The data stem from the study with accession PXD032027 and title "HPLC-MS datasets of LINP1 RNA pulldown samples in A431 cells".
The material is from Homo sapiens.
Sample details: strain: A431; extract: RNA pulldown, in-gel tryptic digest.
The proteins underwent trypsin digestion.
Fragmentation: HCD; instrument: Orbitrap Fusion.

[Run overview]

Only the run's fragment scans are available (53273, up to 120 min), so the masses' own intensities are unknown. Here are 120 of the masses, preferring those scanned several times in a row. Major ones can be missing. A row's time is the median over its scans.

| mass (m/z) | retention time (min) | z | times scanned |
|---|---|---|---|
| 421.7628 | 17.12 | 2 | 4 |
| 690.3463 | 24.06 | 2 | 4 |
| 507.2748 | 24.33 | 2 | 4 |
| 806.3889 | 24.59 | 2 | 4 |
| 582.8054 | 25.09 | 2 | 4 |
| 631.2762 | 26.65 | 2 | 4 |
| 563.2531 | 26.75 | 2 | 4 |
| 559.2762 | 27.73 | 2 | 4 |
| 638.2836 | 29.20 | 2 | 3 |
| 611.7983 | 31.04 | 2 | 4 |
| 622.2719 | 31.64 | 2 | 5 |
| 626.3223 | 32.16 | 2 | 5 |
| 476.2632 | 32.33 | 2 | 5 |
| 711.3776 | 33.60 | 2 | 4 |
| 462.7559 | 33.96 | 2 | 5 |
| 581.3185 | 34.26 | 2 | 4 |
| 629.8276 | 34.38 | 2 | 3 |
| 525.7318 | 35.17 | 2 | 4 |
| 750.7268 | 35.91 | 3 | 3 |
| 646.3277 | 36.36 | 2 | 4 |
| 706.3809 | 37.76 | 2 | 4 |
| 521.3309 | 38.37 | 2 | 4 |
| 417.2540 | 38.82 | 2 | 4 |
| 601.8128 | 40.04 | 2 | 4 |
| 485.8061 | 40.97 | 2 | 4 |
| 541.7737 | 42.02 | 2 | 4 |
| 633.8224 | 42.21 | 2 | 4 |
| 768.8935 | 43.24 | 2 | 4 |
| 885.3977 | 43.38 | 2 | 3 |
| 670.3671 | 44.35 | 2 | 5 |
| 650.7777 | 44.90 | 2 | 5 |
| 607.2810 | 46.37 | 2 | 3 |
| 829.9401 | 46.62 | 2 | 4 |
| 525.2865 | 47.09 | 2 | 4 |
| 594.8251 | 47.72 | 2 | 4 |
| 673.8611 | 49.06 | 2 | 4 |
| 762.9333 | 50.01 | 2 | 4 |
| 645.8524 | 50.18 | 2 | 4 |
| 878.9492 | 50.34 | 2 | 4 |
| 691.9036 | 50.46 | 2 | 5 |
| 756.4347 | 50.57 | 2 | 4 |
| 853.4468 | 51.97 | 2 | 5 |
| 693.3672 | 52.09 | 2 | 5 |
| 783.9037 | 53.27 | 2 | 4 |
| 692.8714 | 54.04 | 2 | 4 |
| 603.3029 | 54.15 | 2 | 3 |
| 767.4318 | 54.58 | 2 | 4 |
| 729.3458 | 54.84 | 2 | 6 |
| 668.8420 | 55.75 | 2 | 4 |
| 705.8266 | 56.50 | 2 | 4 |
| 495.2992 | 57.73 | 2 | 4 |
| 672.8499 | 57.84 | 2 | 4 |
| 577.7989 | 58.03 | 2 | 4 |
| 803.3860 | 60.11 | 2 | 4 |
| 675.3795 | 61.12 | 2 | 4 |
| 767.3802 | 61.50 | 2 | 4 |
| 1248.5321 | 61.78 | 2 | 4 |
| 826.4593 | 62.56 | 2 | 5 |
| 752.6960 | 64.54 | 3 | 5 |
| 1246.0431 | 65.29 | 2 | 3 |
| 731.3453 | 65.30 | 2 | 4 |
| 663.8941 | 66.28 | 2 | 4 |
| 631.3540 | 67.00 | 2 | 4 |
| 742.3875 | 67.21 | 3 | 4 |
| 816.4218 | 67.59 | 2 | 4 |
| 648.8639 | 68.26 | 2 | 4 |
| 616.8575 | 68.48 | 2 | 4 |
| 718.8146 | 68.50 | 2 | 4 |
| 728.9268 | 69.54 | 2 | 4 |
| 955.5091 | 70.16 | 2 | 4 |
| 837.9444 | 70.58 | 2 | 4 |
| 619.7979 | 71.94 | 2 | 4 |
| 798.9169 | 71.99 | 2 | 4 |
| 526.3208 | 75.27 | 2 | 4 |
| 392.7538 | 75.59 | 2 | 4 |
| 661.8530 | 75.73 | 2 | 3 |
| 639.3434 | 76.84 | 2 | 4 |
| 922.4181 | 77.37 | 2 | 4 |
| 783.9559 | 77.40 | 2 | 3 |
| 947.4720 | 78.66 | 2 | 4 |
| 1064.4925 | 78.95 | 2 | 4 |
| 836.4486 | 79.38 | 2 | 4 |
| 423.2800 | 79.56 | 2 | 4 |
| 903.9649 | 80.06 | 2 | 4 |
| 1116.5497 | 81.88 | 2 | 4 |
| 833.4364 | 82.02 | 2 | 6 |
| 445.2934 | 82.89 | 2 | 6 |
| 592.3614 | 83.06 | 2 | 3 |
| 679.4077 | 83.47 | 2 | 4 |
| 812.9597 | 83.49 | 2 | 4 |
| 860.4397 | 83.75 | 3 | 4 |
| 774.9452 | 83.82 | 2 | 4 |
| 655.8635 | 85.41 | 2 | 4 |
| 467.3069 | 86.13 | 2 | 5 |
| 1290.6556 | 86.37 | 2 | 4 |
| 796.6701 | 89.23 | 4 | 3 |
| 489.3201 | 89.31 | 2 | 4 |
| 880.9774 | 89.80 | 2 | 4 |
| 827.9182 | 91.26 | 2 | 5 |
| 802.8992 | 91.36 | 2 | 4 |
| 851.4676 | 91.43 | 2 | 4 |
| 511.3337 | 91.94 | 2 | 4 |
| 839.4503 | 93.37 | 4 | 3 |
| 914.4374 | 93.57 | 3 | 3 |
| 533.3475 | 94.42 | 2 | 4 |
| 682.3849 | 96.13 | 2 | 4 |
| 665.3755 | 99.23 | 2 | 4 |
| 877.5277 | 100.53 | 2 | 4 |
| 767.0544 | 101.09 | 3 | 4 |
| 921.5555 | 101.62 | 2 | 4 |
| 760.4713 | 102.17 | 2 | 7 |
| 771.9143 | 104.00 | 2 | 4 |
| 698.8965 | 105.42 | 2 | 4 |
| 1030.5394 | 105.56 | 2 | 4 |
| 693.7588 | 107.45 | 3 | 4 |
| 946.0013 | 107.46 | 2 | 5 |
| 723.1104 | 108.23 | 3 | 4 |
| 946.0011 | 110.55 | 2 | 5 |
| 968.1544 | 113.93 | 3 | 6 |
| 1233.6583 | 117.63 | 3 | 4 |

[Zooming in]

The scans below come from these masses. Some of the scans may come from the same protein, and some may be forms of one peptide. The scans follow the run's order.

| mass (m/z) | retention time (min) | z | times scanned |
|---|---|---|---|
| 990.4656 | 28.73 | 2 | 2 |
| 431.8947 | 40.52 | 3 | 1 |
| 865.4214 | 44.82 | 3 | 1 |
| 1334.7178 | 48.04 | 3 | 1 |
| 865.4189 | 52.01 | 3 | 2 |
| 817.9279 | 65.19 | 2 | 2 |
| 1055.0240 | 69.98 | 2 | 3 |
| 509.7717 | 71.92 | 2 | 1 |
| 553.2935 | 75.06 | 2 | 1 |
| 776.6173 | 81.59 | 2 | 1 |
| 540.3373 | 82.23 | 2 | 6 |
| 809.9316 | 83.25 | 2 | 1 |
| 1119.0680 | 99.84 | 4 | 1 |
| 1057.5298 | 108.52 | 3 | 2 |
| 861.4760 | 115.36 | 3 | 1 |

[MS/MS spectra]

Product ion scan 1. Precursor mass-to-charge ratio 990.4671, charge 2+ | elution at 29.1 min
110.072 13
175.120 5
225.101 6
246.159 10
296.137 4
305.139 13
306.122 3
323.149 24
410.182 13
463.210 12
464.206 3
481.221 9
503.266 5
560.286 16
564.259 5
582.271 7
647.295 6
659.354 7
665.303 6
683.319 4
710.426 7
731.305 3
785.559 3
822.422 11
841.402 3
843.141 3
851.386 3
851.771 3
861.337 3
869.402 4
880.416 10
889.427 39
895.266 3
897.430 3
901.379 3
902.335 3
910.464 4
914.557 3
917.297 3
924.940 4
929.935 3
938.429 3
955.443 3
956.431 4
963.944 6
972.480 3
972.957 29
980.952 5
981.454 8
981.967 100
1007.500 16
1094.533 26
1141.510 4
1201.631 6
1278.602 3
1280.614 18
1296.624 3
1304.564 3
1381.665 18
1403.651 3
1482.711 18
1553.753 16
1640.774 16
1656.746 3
Matches: unassigned

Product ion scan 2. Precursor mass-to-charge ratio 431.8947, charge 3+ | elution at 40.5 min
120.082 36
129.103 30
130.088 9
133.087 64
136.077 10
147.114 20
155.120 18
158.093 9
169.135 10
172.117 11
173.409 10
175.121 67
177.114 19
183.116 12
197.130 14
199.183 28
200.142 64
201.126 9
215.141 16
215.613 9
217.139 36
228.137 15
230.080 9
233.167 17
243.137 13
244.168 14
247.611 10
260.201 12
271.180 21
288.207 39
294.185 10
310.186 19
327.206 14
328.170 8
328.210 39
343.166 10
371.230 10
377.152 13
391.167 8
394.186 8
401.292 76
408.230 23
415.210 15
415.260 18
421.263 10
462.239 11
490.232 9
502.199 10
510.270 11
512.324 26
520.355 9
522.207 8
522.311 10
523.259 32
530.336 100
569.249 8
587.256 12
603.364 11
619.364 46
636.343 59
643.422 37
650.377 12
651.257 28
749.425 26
Matches:
#1 M[+15.9949]KDMELELLR 70%
#2 MKDM[+15.9949]ELELLR 30%
Source protein: Laminin subunit beta-3 (LAMB3, Q13751)
Fragment annotation (best match): {"y1-17": 158.093, "y1": 175.121, "y2-17": 271.180, "y2": 288.207, "b3": 391.167, "y3": 401.292, "y4-18": 512.324, "b4": 522.207, "y4": 530.336, "b5-64": 587.256, "y5": 643.422, "b5": 651.257}

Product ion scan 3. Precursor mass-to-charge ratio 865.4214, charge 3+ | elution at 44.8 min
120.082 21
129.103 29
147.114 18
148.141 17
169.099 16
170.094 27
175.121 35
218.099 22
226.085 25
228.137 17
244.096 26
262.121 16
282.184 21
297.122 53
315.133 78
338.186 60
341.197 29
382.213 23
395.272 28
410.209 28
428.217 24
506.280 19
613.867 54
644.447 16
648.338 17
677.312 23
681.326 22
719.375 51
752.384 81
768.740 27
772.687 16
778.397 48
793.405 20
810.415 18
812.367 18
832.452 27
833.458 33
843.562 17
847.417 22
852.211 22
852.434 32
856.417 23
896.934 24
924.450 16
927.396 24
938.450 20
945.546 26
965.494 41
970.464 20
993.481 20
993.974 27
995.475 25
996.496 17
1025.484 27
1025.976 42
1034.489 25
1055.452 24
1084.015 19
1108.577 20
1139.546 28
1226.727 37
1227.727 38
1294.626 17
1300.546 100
Matches:
#1 ENALVQM[+15.9949]ADGNQAQLAMSHLN[+0.9840]GHK 85%
Source protein: Polypyrimidine tract-binding protein 1 (PTBP1, P26599)
Fragment annotation: {"y1-18": 129.103, "y1": 147.114, "b2-18": 226.085, "b2": 244.096, "b3-18": 297.122, "b3": 315.133, "int(SHL)": 338.186, "y3": 341.197, "b4-18": 410.209, "b4": 428.217, "y7": 793.405, "y17(2+)": 896.934, "y8": 924.450, "y9": 995.475, "y19-18(2+)": 1025.484, "y19-17(2+)": 1025.976, "y19(2+)": 1034.489, "y20(2+)": 1084.015, "y10": 1108.577}

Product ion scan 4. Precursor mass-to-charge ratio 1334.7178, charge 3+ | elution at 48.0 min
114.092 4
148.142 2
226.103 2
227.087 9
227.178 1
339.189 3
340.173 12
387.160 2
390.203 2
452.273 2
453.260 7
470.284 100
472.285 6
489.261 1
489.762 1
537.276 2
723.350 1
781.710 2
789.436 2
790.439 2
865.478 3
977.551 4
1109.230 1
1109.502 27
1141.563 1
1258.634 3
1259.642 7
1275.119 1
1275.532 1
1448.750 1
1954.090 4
Matches:
#1 LLGVLAESC[+71.0371]GGKWPLWLSPFQVVVIPVGSEQEEYAK picked at isotope +2 40%
#2 LVAEDIPLLFSLLSDVFPGVQYHRGEM[+15.9949]TALREELK 15%
#3 LLGVLAESC[+71.0371]GGKWPLWLSPFQ[+0.9840]VVVIPVGSEQEEYAK picked at isotope +1 5%
Source protein: Threonine--tRNA ligase, mitochondrial (TARS2, Q9BW92), if the peptide is right
Fragment annotation (best match): {"b2": 227.178, "b15-18(2+)": 789.436, "y22(2+)": 1259.642, "y13": 1448.750}

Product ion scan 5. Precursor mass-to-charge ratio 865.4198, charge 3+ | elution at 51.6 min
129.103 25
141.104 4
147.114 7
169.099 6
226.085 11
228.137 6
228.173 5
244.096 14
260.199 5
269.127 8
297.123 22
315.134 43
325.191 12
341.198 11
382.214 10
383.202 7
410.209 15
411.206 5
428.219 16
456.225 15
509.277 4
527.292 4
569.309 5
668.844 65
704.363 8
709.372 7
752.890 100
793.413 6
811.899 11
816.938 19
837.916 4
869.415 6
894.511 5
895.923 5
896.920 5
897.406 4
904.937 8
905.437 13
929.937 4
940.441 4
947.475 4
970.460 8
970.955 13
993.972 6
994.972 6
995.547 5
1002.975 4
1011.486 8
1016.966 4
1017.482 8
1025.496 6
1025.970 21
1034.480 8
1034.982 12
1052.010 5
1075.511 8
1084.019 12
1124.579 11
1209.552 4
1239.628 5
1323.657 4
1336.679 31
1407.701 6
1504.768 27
The same precursor as scan 3, but 7 min later. A modification may sit on another residue here, which would move the fragments between the two sites. Recurring here: scan 3's b2, b3, b4, y1, y3, y7, y19(2+) and y20(2+).
Matches:
#1 ENALVQMADGNQAQLAM[+15.9949]SHLN[+0.9840]GHK 99%
Source protein: Polypyrimidine tract-binding protein 1 (PTBP1, P26599)
Fragment annotation: {"y1-18": 129.103, "y1": 147.114, "b2-18": 226.085, "b2": 244.096, "b3-18": 297.123, "b3": 315.134, "y3": 341.198, "b4-18": 410.209, "b4": 428.219, "y4": 456.225, "b5-18": 509.277, "b5": 527.292, "y5": 569.309, "y7": 793.413, "y15(2+)": 811.899, "y16(2+)": 869.415, "y17-18(2+)": 895.923, "y17(2+)": 904.937, "y17(2+) 13C": 905.437, "y8": 940.441, "y9-64": 947.475, "y18(2+)": 970.460, "y18(2+) 13C": 970.955, "y9": 1011.486, "y19-17(2+)": 1025.970, "y19(2+)": 1034.480, "y19(2+) 13C": 1034.982, "y20-17(2+)": 1075.511, "y20(2+)": 1084.019, "y10": 1124.579, "y12": 1323.657}

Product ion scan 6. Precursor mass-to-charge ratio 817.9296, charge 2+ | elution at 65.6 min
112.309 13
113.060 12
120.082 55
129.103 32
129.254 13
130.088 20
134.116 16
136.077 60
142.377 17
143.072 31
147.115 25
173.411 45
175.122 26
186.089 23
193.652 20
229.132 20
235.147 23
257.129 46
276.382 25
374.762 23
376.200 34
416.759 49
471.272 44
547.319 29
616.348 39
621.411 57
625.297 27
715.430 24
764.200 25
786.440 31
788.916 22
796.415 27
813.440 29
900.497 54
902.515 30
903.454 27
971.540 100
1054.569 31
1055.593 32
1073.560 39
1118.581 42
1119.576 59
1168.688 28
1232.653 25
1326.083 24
Matches:
#1 AGGAFLM[+15.9949]AGQVAEQLR 90%
Source protein: Laminin subunit beta-3 (LAMB3, Q13751)
Fragment annotation: {"immonium F": 120.082, "y1": 175.122, "b3": 186.089, "a4": 229.132, "b4": 257.129, "y5": 616.348, "y6": 715.430, "y8": 900.497, "y9": 971.540, "y10": 1118.581}

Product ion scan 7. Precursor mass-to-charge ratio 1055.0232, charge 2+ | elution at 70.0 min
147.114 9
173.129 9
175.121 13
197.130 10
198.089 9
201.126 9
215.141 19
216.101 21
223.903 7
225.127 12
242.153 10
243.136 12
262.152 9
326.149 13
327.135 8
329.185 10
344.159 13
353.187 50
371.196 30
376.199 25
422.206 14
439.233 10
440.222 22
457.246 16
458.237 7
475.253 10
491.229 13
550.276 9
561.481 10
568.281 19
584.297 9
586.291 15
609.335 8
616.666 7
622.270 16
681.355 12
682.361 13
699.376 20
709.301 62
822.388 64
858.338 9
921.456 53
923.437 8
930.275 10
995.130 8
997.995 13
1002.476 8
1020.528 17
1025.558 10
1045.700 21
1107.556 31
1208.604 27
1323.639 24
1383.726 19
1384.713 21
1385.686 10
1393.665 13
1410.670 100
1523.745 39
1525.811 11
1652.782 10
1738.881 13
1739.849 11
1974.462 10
Matches:
#1 ELQSQISDTSVVLSMDNSR 99%
Source protein: Keratin, type II cytoskeletal 8 (KRT8, P05787) (or a close relative)
Fragment annotation: {"int(IS-28)": 173.129, "y1": 175.121, "int(QS-18)": 198.089, "int(IS)": 201.126, "a2": 215.141, "int(QS)": 216.101, "b2-18": 225.127, "int(LQ)": 242.153, "b2": 243.136, "y2": 262.152, "int(QSQ-18)": 326.149, "int(LQS)": 329.185, "int(QSQ)": 344.159, "b3-18": 353.187, "b3": 371.196, "y3": 376.199, "b4-18": 440.222, "int(LQSQ)": 457.246, "y4": 491.229, "b5-18": 568.281, "b5": 586.291, "y5": 622.270, "b6": 699.376, "y6": 709.301, "y7": 822.388, "y8": 921.456, "b9": 1002.476, "y9": 1020.528, "y10": 1107.556, "y11": 1208.604, "y12": 1323.639, "b13-17": 1383.726, "y13": 1410.670, "y14": 1523.745}

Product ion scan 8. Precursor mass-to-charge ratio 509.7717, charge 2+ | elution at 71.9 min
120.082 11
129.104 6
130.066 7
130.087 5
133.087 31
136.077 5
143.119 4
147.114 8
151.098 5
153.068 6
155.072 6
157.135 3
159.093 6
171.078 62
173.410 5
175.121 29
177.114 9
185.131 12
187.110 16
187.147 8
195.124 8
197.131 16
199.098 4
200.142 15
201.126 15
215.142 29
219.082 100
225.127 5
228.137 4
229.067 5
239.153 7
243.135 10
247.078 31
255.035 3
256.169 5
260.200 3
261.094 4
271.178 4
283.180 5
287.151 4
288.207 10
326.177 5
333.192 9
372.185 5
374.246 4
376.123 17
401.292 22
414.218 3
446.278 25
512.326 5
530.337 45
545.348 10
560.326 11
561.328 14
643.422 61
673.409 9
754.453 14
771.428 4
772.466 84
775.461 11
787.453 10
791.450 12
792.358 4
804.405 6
Matches:
#1 DMELELLR 99%
Source protein: Laminin subunit beta-3 (LAMB3, Q13751)
Fragment annotation: {"y1": 175.121, "int(EL-28)": 215.142, "a2": 219.082, "int(EL-18)": 225.127, "b2-18": 229.067, "int(EL)": 243.135, "b2": 247.078, "int(ME)": 261.094, "y2-17": 271.178, "y2": 288.207, "b3": 376.123, "y3": 401.292, "y4-18": 512.326, "y4": 530.337, "y5": 643.422, "y6-18": 754.453, "y6": 772.466}

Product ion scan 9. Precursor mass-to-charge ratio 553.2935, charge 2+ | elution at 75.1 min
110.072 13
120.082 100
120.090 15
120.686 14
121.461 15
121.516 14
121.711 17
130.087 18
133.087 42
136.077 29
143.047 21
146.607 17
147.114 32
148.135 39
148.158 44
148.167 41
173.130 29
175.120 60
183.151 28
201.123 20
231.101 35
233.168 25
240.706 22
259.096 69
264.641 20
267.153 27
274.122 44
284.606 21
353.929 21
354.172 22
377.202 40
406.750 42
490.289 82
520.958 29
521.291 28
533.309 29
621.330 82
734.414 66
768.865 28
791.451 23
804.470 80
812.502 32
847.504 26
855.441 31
Matches:
#1 EEILMLMAR 90%
Source protein: Small ribosomal subunit protein mS39 (PTCD3, Q96EY7)
Fragment annotation: {"y1": 175.120, "a2": 231.101, "b2": 259.096, "b3-18": 354.172, "y3": 377.202, "y4": 490.289, "y5": 621.330, "y6": 734.414, "y7": 847.504}

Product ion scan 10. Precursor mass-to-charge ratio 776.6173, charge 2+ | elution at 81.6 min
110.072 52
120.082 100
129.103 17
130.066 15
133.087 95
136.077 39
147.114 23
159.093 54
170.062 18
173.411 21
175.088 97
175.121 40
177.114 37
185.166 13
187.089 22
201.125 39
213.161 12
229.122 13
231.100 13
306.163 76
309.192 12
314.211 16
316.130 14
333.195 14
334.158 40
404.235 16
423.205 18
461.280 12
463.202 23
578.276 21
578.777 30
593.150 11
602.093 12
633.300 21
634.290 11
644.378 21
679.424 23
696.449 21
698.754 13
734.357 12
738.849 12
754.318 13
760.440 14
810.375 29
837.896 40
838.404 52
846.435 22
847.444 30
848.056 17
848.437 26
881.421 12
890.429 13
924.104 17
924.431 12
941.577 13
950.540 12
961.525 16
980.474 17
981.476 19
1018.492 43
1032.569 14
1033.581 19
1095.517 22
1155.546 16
Matches: unassigned

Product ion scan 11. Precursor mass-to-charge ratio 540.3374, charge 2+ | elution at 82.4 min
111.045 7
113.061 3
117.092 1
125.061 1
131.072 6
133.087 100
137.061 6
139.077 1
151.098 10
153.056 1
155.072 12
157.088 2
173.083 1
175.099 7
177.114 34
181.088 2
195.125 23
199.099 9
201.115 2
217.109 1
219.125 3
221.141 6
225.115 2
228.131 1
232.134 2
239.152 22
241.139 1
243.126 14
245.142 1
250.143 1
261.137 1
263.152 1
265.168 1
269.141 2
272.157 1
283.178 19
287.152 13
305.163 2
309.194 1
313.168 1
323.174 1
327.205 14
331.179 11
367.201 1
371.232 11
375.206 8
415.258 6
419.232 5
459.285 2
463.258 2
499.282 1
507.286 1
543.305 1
Matches: unassigned

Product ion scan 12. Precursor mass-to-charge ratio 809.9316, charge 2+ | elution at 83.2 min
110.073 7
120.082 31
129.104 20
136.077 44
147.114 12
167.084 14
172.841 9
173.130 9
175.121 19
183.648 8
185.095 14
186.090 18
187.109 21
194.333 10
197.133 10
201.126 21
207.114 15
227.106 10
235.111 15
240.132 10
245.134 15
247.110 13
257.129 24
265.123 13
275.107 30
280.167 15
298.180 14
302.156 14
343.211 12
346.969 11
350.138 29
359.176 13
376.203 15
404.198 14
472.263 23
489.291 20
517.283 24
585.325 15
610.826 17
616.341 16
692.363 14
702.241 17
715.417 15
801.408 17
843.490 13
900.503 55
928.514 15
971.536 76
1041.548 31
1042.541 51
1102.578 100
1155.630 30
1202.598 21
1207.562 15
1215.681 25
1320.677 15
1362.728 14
Relative to scan 6, the neutral mass is about 16.00 Da lighter. Recurring here: scan 6's b3, b4, y1, y5, y6, y8 and y9. Moved by the same mass: that scan's y10 to 1102.578.
Matches:
#1 AGGAFLMAGQVAEQLR 99%
Source protein: Laminin subunit beta-3 (LAMB3, Q13751)
Fragment annotation: {"immonium F": 120.082, "y1": 175.121, "b3": 186.090, "b4": 257.129, "a5": 376.203, "b5": 404.198, "a6": 489.291, "b6": 517.283, "y5": 616.341, "y6": 715.417, "prec-17(2+)": 801.408, "y8": 900.503, "y9": 971.536, "y10": 1102.578, "y12": 1362.728}

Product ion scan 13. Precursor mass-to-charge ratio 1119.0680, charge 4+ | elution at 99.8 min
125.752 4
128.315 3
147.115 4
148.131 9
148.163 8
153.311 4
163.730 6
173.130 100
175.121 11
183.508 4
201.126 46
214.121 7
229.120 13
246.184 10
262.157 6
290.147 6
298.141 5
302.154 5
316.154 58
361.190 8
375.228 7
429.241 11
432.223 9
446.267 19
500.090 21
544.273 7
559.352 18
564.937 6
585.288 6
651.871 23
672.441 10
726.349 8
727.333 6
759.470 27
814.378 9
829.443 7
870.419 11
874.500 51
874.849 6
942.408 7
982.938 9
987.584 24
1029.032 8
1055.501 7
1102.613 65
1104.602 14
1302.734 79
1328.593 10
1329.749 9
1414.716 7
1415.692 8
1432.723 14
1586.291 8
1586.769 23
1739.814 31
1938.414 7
Matches:
#1 QLYEEEIRELQSQISDTSVVLSMDNSRSLDMDSIIAEVK picked at isotope +2 35%
#2 QLYEEEIRELQ[+0.9840]SQISDTSVVLSMDNSRSLDMDSIIAEVK picked at isotope +1 15%
#3 Q[+0.9840]LYEEEIRELQSQISDTSVVLSMDNSRSLDMDSIIAEVK picked at isotope +1 5%
Source protein: Keratin, type II cytoskeletal 8 (KRT8, P05787) (or a close relative), if the peptide is right
Fragment annotation (best match): {"y1": 147.115, "y2": 246.184, "y3": 375.228, "y4-17": 429.241, "y4": 446.267, "y5": 559.352, "y6": 672.441, "y7": 759.470, "y8": 874.500}

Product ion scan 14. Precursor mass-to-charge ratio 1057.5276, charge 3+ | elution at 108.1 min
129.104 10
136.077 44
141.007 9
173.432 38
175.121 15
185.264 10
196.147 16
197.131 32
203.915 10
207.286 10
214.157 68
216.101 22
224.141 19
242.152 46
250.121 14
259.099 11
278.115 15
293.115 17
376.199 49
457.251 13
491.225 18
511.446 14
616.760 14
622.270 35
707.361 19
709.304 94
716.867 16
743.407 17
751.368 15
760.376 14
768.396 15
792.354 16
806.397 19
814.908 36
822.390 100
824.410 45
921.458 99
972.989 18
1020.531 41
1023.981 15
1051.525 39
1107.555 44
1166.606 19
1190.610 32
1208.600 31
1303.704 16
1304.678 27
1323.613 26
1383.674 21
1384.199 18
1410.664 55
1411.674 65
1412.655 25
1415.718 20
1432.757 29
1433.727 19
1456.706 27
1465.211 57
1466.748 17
Compared with scan 7, the neutral mass is about 1061.53 Da heavier. Shared peaks include scan 7's y5, y6, y7, y8, y9, y10, y11 and y13.
Matches:
#1 QLYEEEIRELQ[+0.9840]SQISDTSVVLSMDNSR 85%
Source protein: Keratin, type II cytoskeletal 8 (KRT8, P05787) (or a close relative)
Fragment annotation: {"immonium Y": 136.077, "y1": 175.121, "a2": 214.157, "int(SQ)": 216.101, "b2-18": 224.141, "b2": 242.152, "int(YE)": 293.115, "y3": 376.199, "y4": 491.225, "y5": 622.270, "y6": 709.304, "b11(2+)": 716.867, "b12-18(2+)": 751.368, "b12(2+)": 760.376, "b6": 792.354, "y7": 822.390, "b13(2+)": 824.410, "y8": 921.458, "b16-18(2+)": 972.989, "y9": 1020.531, "b17-17(2+)": 1023.981, "prec-18(3+)": 1051.525, "y10": 1107.555, "y11-18": 1190.610, "y11": 1208.600, "y24(2+)": 1383.674, "y13": 1410.664, "y13 13C": 1411.674, "y25-17(2+)": 1456.706, "y25(2+)": 1465.211}

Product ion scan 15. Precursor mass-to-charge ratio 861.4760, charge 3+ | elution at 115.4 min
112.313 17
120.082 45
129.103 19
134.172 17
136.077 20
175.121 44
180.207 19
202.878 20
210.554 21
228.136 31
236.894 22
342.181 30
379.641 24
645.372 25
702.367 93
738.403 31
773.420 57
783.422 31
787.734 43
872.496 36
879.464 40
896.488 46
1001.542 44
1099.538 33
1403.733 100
Matches:
#1 INNVIDNLIVAPGTFEVQIEEVR 90%
Source protein: Interleukin enhancer-binding factor 2 (ILF2, Q12905)
Fragment annotation: {"immonium F": 120.082, "y1": 175.121, "b2": 228.136, "b3": 342.181, "y5": 645.372, "y12(2+)": 702.367, "y6": 773.420, "y7": 872.496, "b8-17": 879.464, "b8": 896.488, "y8": 1001.542, "y12": 1403.733}

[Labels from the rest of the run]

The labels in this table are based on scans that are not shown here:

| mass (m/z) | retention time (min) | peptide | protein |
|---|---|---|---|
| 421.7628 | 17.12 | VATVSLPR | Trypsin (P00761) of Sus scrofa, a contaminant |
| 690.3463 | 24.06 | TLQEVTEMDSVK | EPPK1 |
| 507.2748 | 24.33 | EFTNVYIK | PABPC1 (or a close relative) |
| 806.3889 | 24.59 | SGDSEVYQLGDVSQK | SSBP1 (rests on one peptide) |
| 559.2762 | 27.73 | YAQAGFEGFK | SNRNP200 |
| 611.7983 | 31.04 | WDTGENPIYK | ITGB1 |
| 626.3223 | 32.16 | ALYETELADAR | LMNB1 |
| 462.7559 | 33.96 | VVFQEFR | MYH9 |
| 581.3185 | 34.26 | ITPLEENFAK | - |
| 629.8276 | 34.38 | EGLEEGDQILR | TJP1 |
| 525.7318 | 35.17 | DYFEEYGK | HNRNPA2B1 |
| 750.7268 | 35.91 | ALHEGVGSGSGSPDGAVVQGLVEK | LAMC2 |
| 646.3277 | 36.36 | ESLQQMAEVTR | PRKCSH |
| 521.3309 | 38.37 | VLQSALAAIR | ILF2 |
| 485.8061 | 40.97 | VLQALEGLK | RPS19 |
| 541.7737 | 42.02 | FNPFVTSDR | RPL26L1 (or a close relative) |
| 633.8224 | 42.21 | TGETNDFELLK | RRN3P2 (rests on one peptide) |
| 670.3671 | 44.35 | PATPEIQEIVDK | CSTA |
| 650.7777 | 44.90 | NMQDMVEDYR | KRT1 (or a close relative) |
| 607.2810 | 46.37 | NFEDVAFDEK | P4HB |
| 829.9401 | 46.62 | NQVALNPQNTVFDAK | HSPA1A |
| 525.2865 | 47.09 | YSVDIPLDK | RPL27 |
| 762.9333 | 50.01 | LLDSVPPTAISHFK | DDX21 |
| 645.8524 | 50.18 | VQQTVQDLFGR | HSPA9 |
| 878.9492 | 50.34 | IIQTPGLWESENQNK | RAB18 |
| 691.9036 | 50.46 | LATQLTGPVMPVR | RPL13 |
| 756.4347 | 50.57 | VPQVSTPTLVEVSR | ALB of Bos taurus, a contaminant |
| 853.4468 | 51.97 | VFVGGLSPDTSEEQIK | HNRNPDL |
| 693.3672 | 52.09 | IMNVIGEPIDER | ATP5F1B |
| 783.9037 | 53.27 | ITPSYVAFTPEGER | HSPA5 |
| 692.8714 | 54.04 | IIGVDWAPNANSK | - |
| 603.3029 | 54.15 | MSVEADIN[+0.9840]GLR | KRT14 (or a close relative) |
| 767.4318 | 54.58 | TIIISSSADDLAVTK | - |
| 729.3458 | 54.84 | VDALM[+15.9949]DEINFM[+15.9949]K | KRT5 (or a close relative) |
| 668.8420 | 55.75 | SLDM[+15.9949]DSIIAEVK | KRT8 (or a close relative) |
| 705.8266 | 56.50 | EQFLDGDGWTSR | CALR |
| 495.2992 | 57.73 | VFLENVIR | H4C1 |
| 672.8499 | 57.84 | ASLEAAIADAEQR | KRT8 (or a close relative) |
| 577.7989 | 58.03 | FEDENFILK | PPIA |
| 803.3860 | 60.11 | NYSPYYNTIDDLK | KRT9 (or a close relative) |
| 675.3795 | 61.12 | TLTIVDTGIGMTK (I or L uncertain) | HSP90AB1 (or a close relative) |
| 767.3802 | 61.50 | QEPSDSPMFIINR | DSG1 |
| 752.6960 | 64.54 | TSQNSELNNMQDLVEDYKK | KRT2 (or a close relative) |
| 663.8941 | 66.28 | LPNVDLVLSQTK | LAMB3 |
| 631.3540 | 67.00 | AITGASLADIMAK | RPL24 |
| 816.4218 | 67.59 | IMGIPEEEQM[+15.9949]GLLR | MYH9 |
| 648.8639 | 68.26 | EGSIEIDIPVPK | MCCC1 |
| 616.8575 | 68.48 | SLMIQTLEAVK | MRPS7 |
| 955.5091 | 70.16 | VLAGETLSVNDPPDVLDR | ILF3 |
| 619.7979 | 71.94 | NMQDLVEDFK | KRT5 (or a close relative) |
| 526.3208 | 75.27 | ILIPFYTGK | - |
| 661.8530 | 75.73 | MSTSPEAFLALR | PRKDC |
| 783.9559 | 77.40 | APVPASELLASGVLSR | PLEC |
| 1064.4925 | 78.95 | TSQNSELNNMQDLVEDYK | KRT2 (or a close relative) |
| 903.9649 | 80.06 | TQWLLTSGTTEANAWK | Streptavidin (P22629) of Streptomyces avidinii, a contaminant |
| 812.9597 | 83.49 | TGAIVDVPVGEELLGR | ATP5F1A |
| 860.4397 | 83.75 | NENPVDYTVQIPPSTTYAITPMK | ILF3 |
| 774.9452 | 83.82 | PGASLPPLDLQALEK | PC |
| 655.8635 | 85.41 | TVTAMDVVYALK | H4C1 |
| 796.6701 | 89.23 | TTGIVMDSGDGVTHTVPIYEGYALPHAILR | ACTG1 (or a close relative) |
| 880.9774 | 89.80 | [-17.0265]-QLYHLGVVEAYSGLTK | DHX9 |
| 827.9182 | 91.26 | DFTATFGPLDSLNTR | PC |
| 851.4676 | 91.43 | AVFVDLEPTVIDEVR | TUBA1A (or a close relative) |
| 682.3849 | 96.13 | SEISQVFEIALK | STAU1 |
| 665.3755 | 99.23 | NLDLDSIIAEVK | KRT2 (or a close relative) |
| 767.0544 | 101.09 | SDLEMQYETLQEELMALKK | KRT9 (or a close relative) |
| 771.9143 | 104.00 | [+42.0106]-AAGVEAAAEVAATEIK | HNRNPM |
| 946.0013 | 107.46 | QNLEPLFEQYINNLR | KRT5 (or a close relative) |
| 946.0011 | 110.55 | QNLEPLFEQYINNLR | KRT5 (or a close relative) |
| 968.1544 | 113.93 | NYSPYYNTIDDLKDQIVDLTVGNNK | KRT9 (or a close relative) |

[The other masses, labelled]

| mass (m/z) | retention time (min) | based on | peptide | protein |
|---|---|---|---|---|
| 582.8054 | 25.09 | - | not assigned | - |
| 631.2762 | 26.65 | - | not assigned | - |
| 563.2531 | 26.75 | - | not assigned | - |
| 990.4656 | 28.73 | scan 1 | not assigned | - |
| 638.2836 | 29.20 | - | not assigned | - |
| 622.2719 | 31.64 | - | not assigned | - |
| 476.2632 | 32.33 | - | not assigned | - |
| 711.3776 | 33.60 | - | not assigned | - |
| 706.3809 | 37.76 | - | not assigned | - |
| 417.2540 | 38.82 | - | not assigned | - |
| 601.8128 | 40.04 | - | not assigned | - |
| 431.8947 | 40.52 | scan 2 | M[+15.9949]KDMELELLR (site uncertain) | LAMB3 |
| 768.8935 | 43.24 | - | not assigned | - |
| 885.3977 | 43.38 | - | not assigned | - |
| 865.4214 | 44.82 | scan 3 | ENALVQM[+15.9949]ADGNQAQLAMSHLN[+0.9840]GHK | PTBP1 |
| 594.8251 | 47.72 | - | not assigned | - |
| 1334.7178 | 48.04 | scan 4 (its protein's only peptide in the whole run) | LLGVLAESC[+71.0371]GGKWPLWLSPFQVVVIPVGSEQEEYAK picked at isotope +2 (only a guess) | TARS2, if the peptide is right (rests on one peptide) |
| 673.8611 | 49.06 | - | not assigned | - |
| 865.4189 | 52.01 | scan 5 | ENALVQMADGNQAQLAM[+15.9949]SHLN[+0.9840]GHK | PTBP1 |
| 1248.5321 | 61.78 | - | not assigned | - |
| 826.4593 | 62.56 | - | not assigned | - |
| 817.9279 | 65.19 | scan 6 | AGGAFLM[+15.9949]AGQVAEQLR | LAMB3 |
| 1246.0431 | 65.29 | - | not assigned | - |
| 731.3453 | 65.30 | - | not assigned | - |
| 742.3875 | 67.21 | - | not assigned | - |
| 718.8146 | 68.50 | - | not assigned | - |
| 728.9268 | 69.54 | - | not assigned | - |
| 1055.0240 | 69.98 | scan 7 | ELQSQISDTSVVLSMDNSR | KRT8 (or a close relative) |
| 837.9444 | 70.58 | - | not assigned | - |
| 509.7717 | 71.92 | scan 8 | DMELELLR | LAMB3 |
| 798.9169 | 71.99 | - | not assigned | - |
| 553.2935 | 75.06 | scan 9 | EEILMLMAR | PTCD3 |
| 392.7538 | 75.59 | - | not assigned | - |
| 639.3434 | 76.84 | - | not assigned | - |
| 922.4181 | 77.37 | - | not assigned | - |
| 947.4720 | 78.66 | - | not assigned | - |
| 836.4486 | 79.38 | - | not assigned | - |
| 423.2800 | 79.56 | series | probably an ethoxylated polymer, one of a series 44.026 Da apart in neutral mass | - |
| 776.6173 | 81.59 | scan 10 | not assigned | - |
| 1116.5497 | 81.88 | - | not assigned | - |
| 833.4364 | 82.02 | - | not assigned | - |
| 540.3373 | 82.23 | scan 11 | not assigned | - |
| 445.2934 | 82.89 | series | probably an ethoxylated polymer, one of a series 44.026 Da apart in neutral mass | - |
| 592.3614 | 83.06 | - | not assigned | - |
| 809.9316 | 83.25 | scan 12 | AGGAFLMAGQVAEQLR | LAMB3 |
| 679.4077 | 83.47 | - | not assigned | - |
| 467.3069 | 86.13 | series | probably an ethoxylated polymer, one of a series 44.026 Da apart in neutral mass | - |
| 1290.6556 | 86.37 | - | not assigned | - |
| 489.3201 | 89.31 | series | probably an ethoxylated polymer, one of a series 44.026 Da apart in neutral mass | - |
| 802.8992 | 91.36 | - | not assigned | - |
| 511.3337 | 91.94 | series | probably an ethoxylated polymer, one of a series 44.026 Da apart in neutral mass | - |
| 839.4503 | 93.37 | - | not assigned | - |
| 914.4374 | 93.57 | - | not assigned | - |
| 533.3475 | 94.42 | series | probably an ethoxylated polymer, one of a series 44.026 Da apart in neutral mass | - |
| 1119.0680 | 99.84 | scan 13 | QLYEEEIRELQSQISDTSVVLSMDNSRSLDMDSIIAEVK picked at isotope +2 (only a guess) | KRT8 (or a close relative), if the peptide is right |
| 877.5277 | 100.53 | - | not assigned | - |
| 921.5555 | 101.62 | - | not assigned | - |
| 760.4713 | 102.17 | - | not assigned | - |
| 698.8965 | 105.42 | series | probably an ethoxylated polymer, one of a series 44.026 Da apart in neutral mass | - |
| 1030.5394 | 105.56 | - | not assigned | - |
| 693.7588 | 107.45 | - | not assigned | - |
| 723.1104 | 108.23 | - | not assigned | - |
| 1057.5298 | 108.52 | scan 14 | QLYEEEIRELQ[+0.9840]SQISDTSVVLSMDNSR | KRT8 (or a close relative) |
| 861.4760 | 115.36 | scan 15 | INNVIDNLIVAPGTFEVQIEEVR | ILF2 |
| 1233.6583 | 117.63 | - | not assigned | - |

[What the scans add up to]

- Scans 2, 6, 8 and 12: 3 peptides of Laminin subunit beta-3 (LAMB3, Q13751). These scans cover residues 825-840 and 1126-1135 of its 1172 residues.
- Scans 7 and 14: 2 peptides of Keratin, type II cytoskeletal 8 (KRT8, P05787). These scans cover residues 226-252 of its 483 residues. 1 of the peptides could also come from a close relative. Scan 13 may belong here too.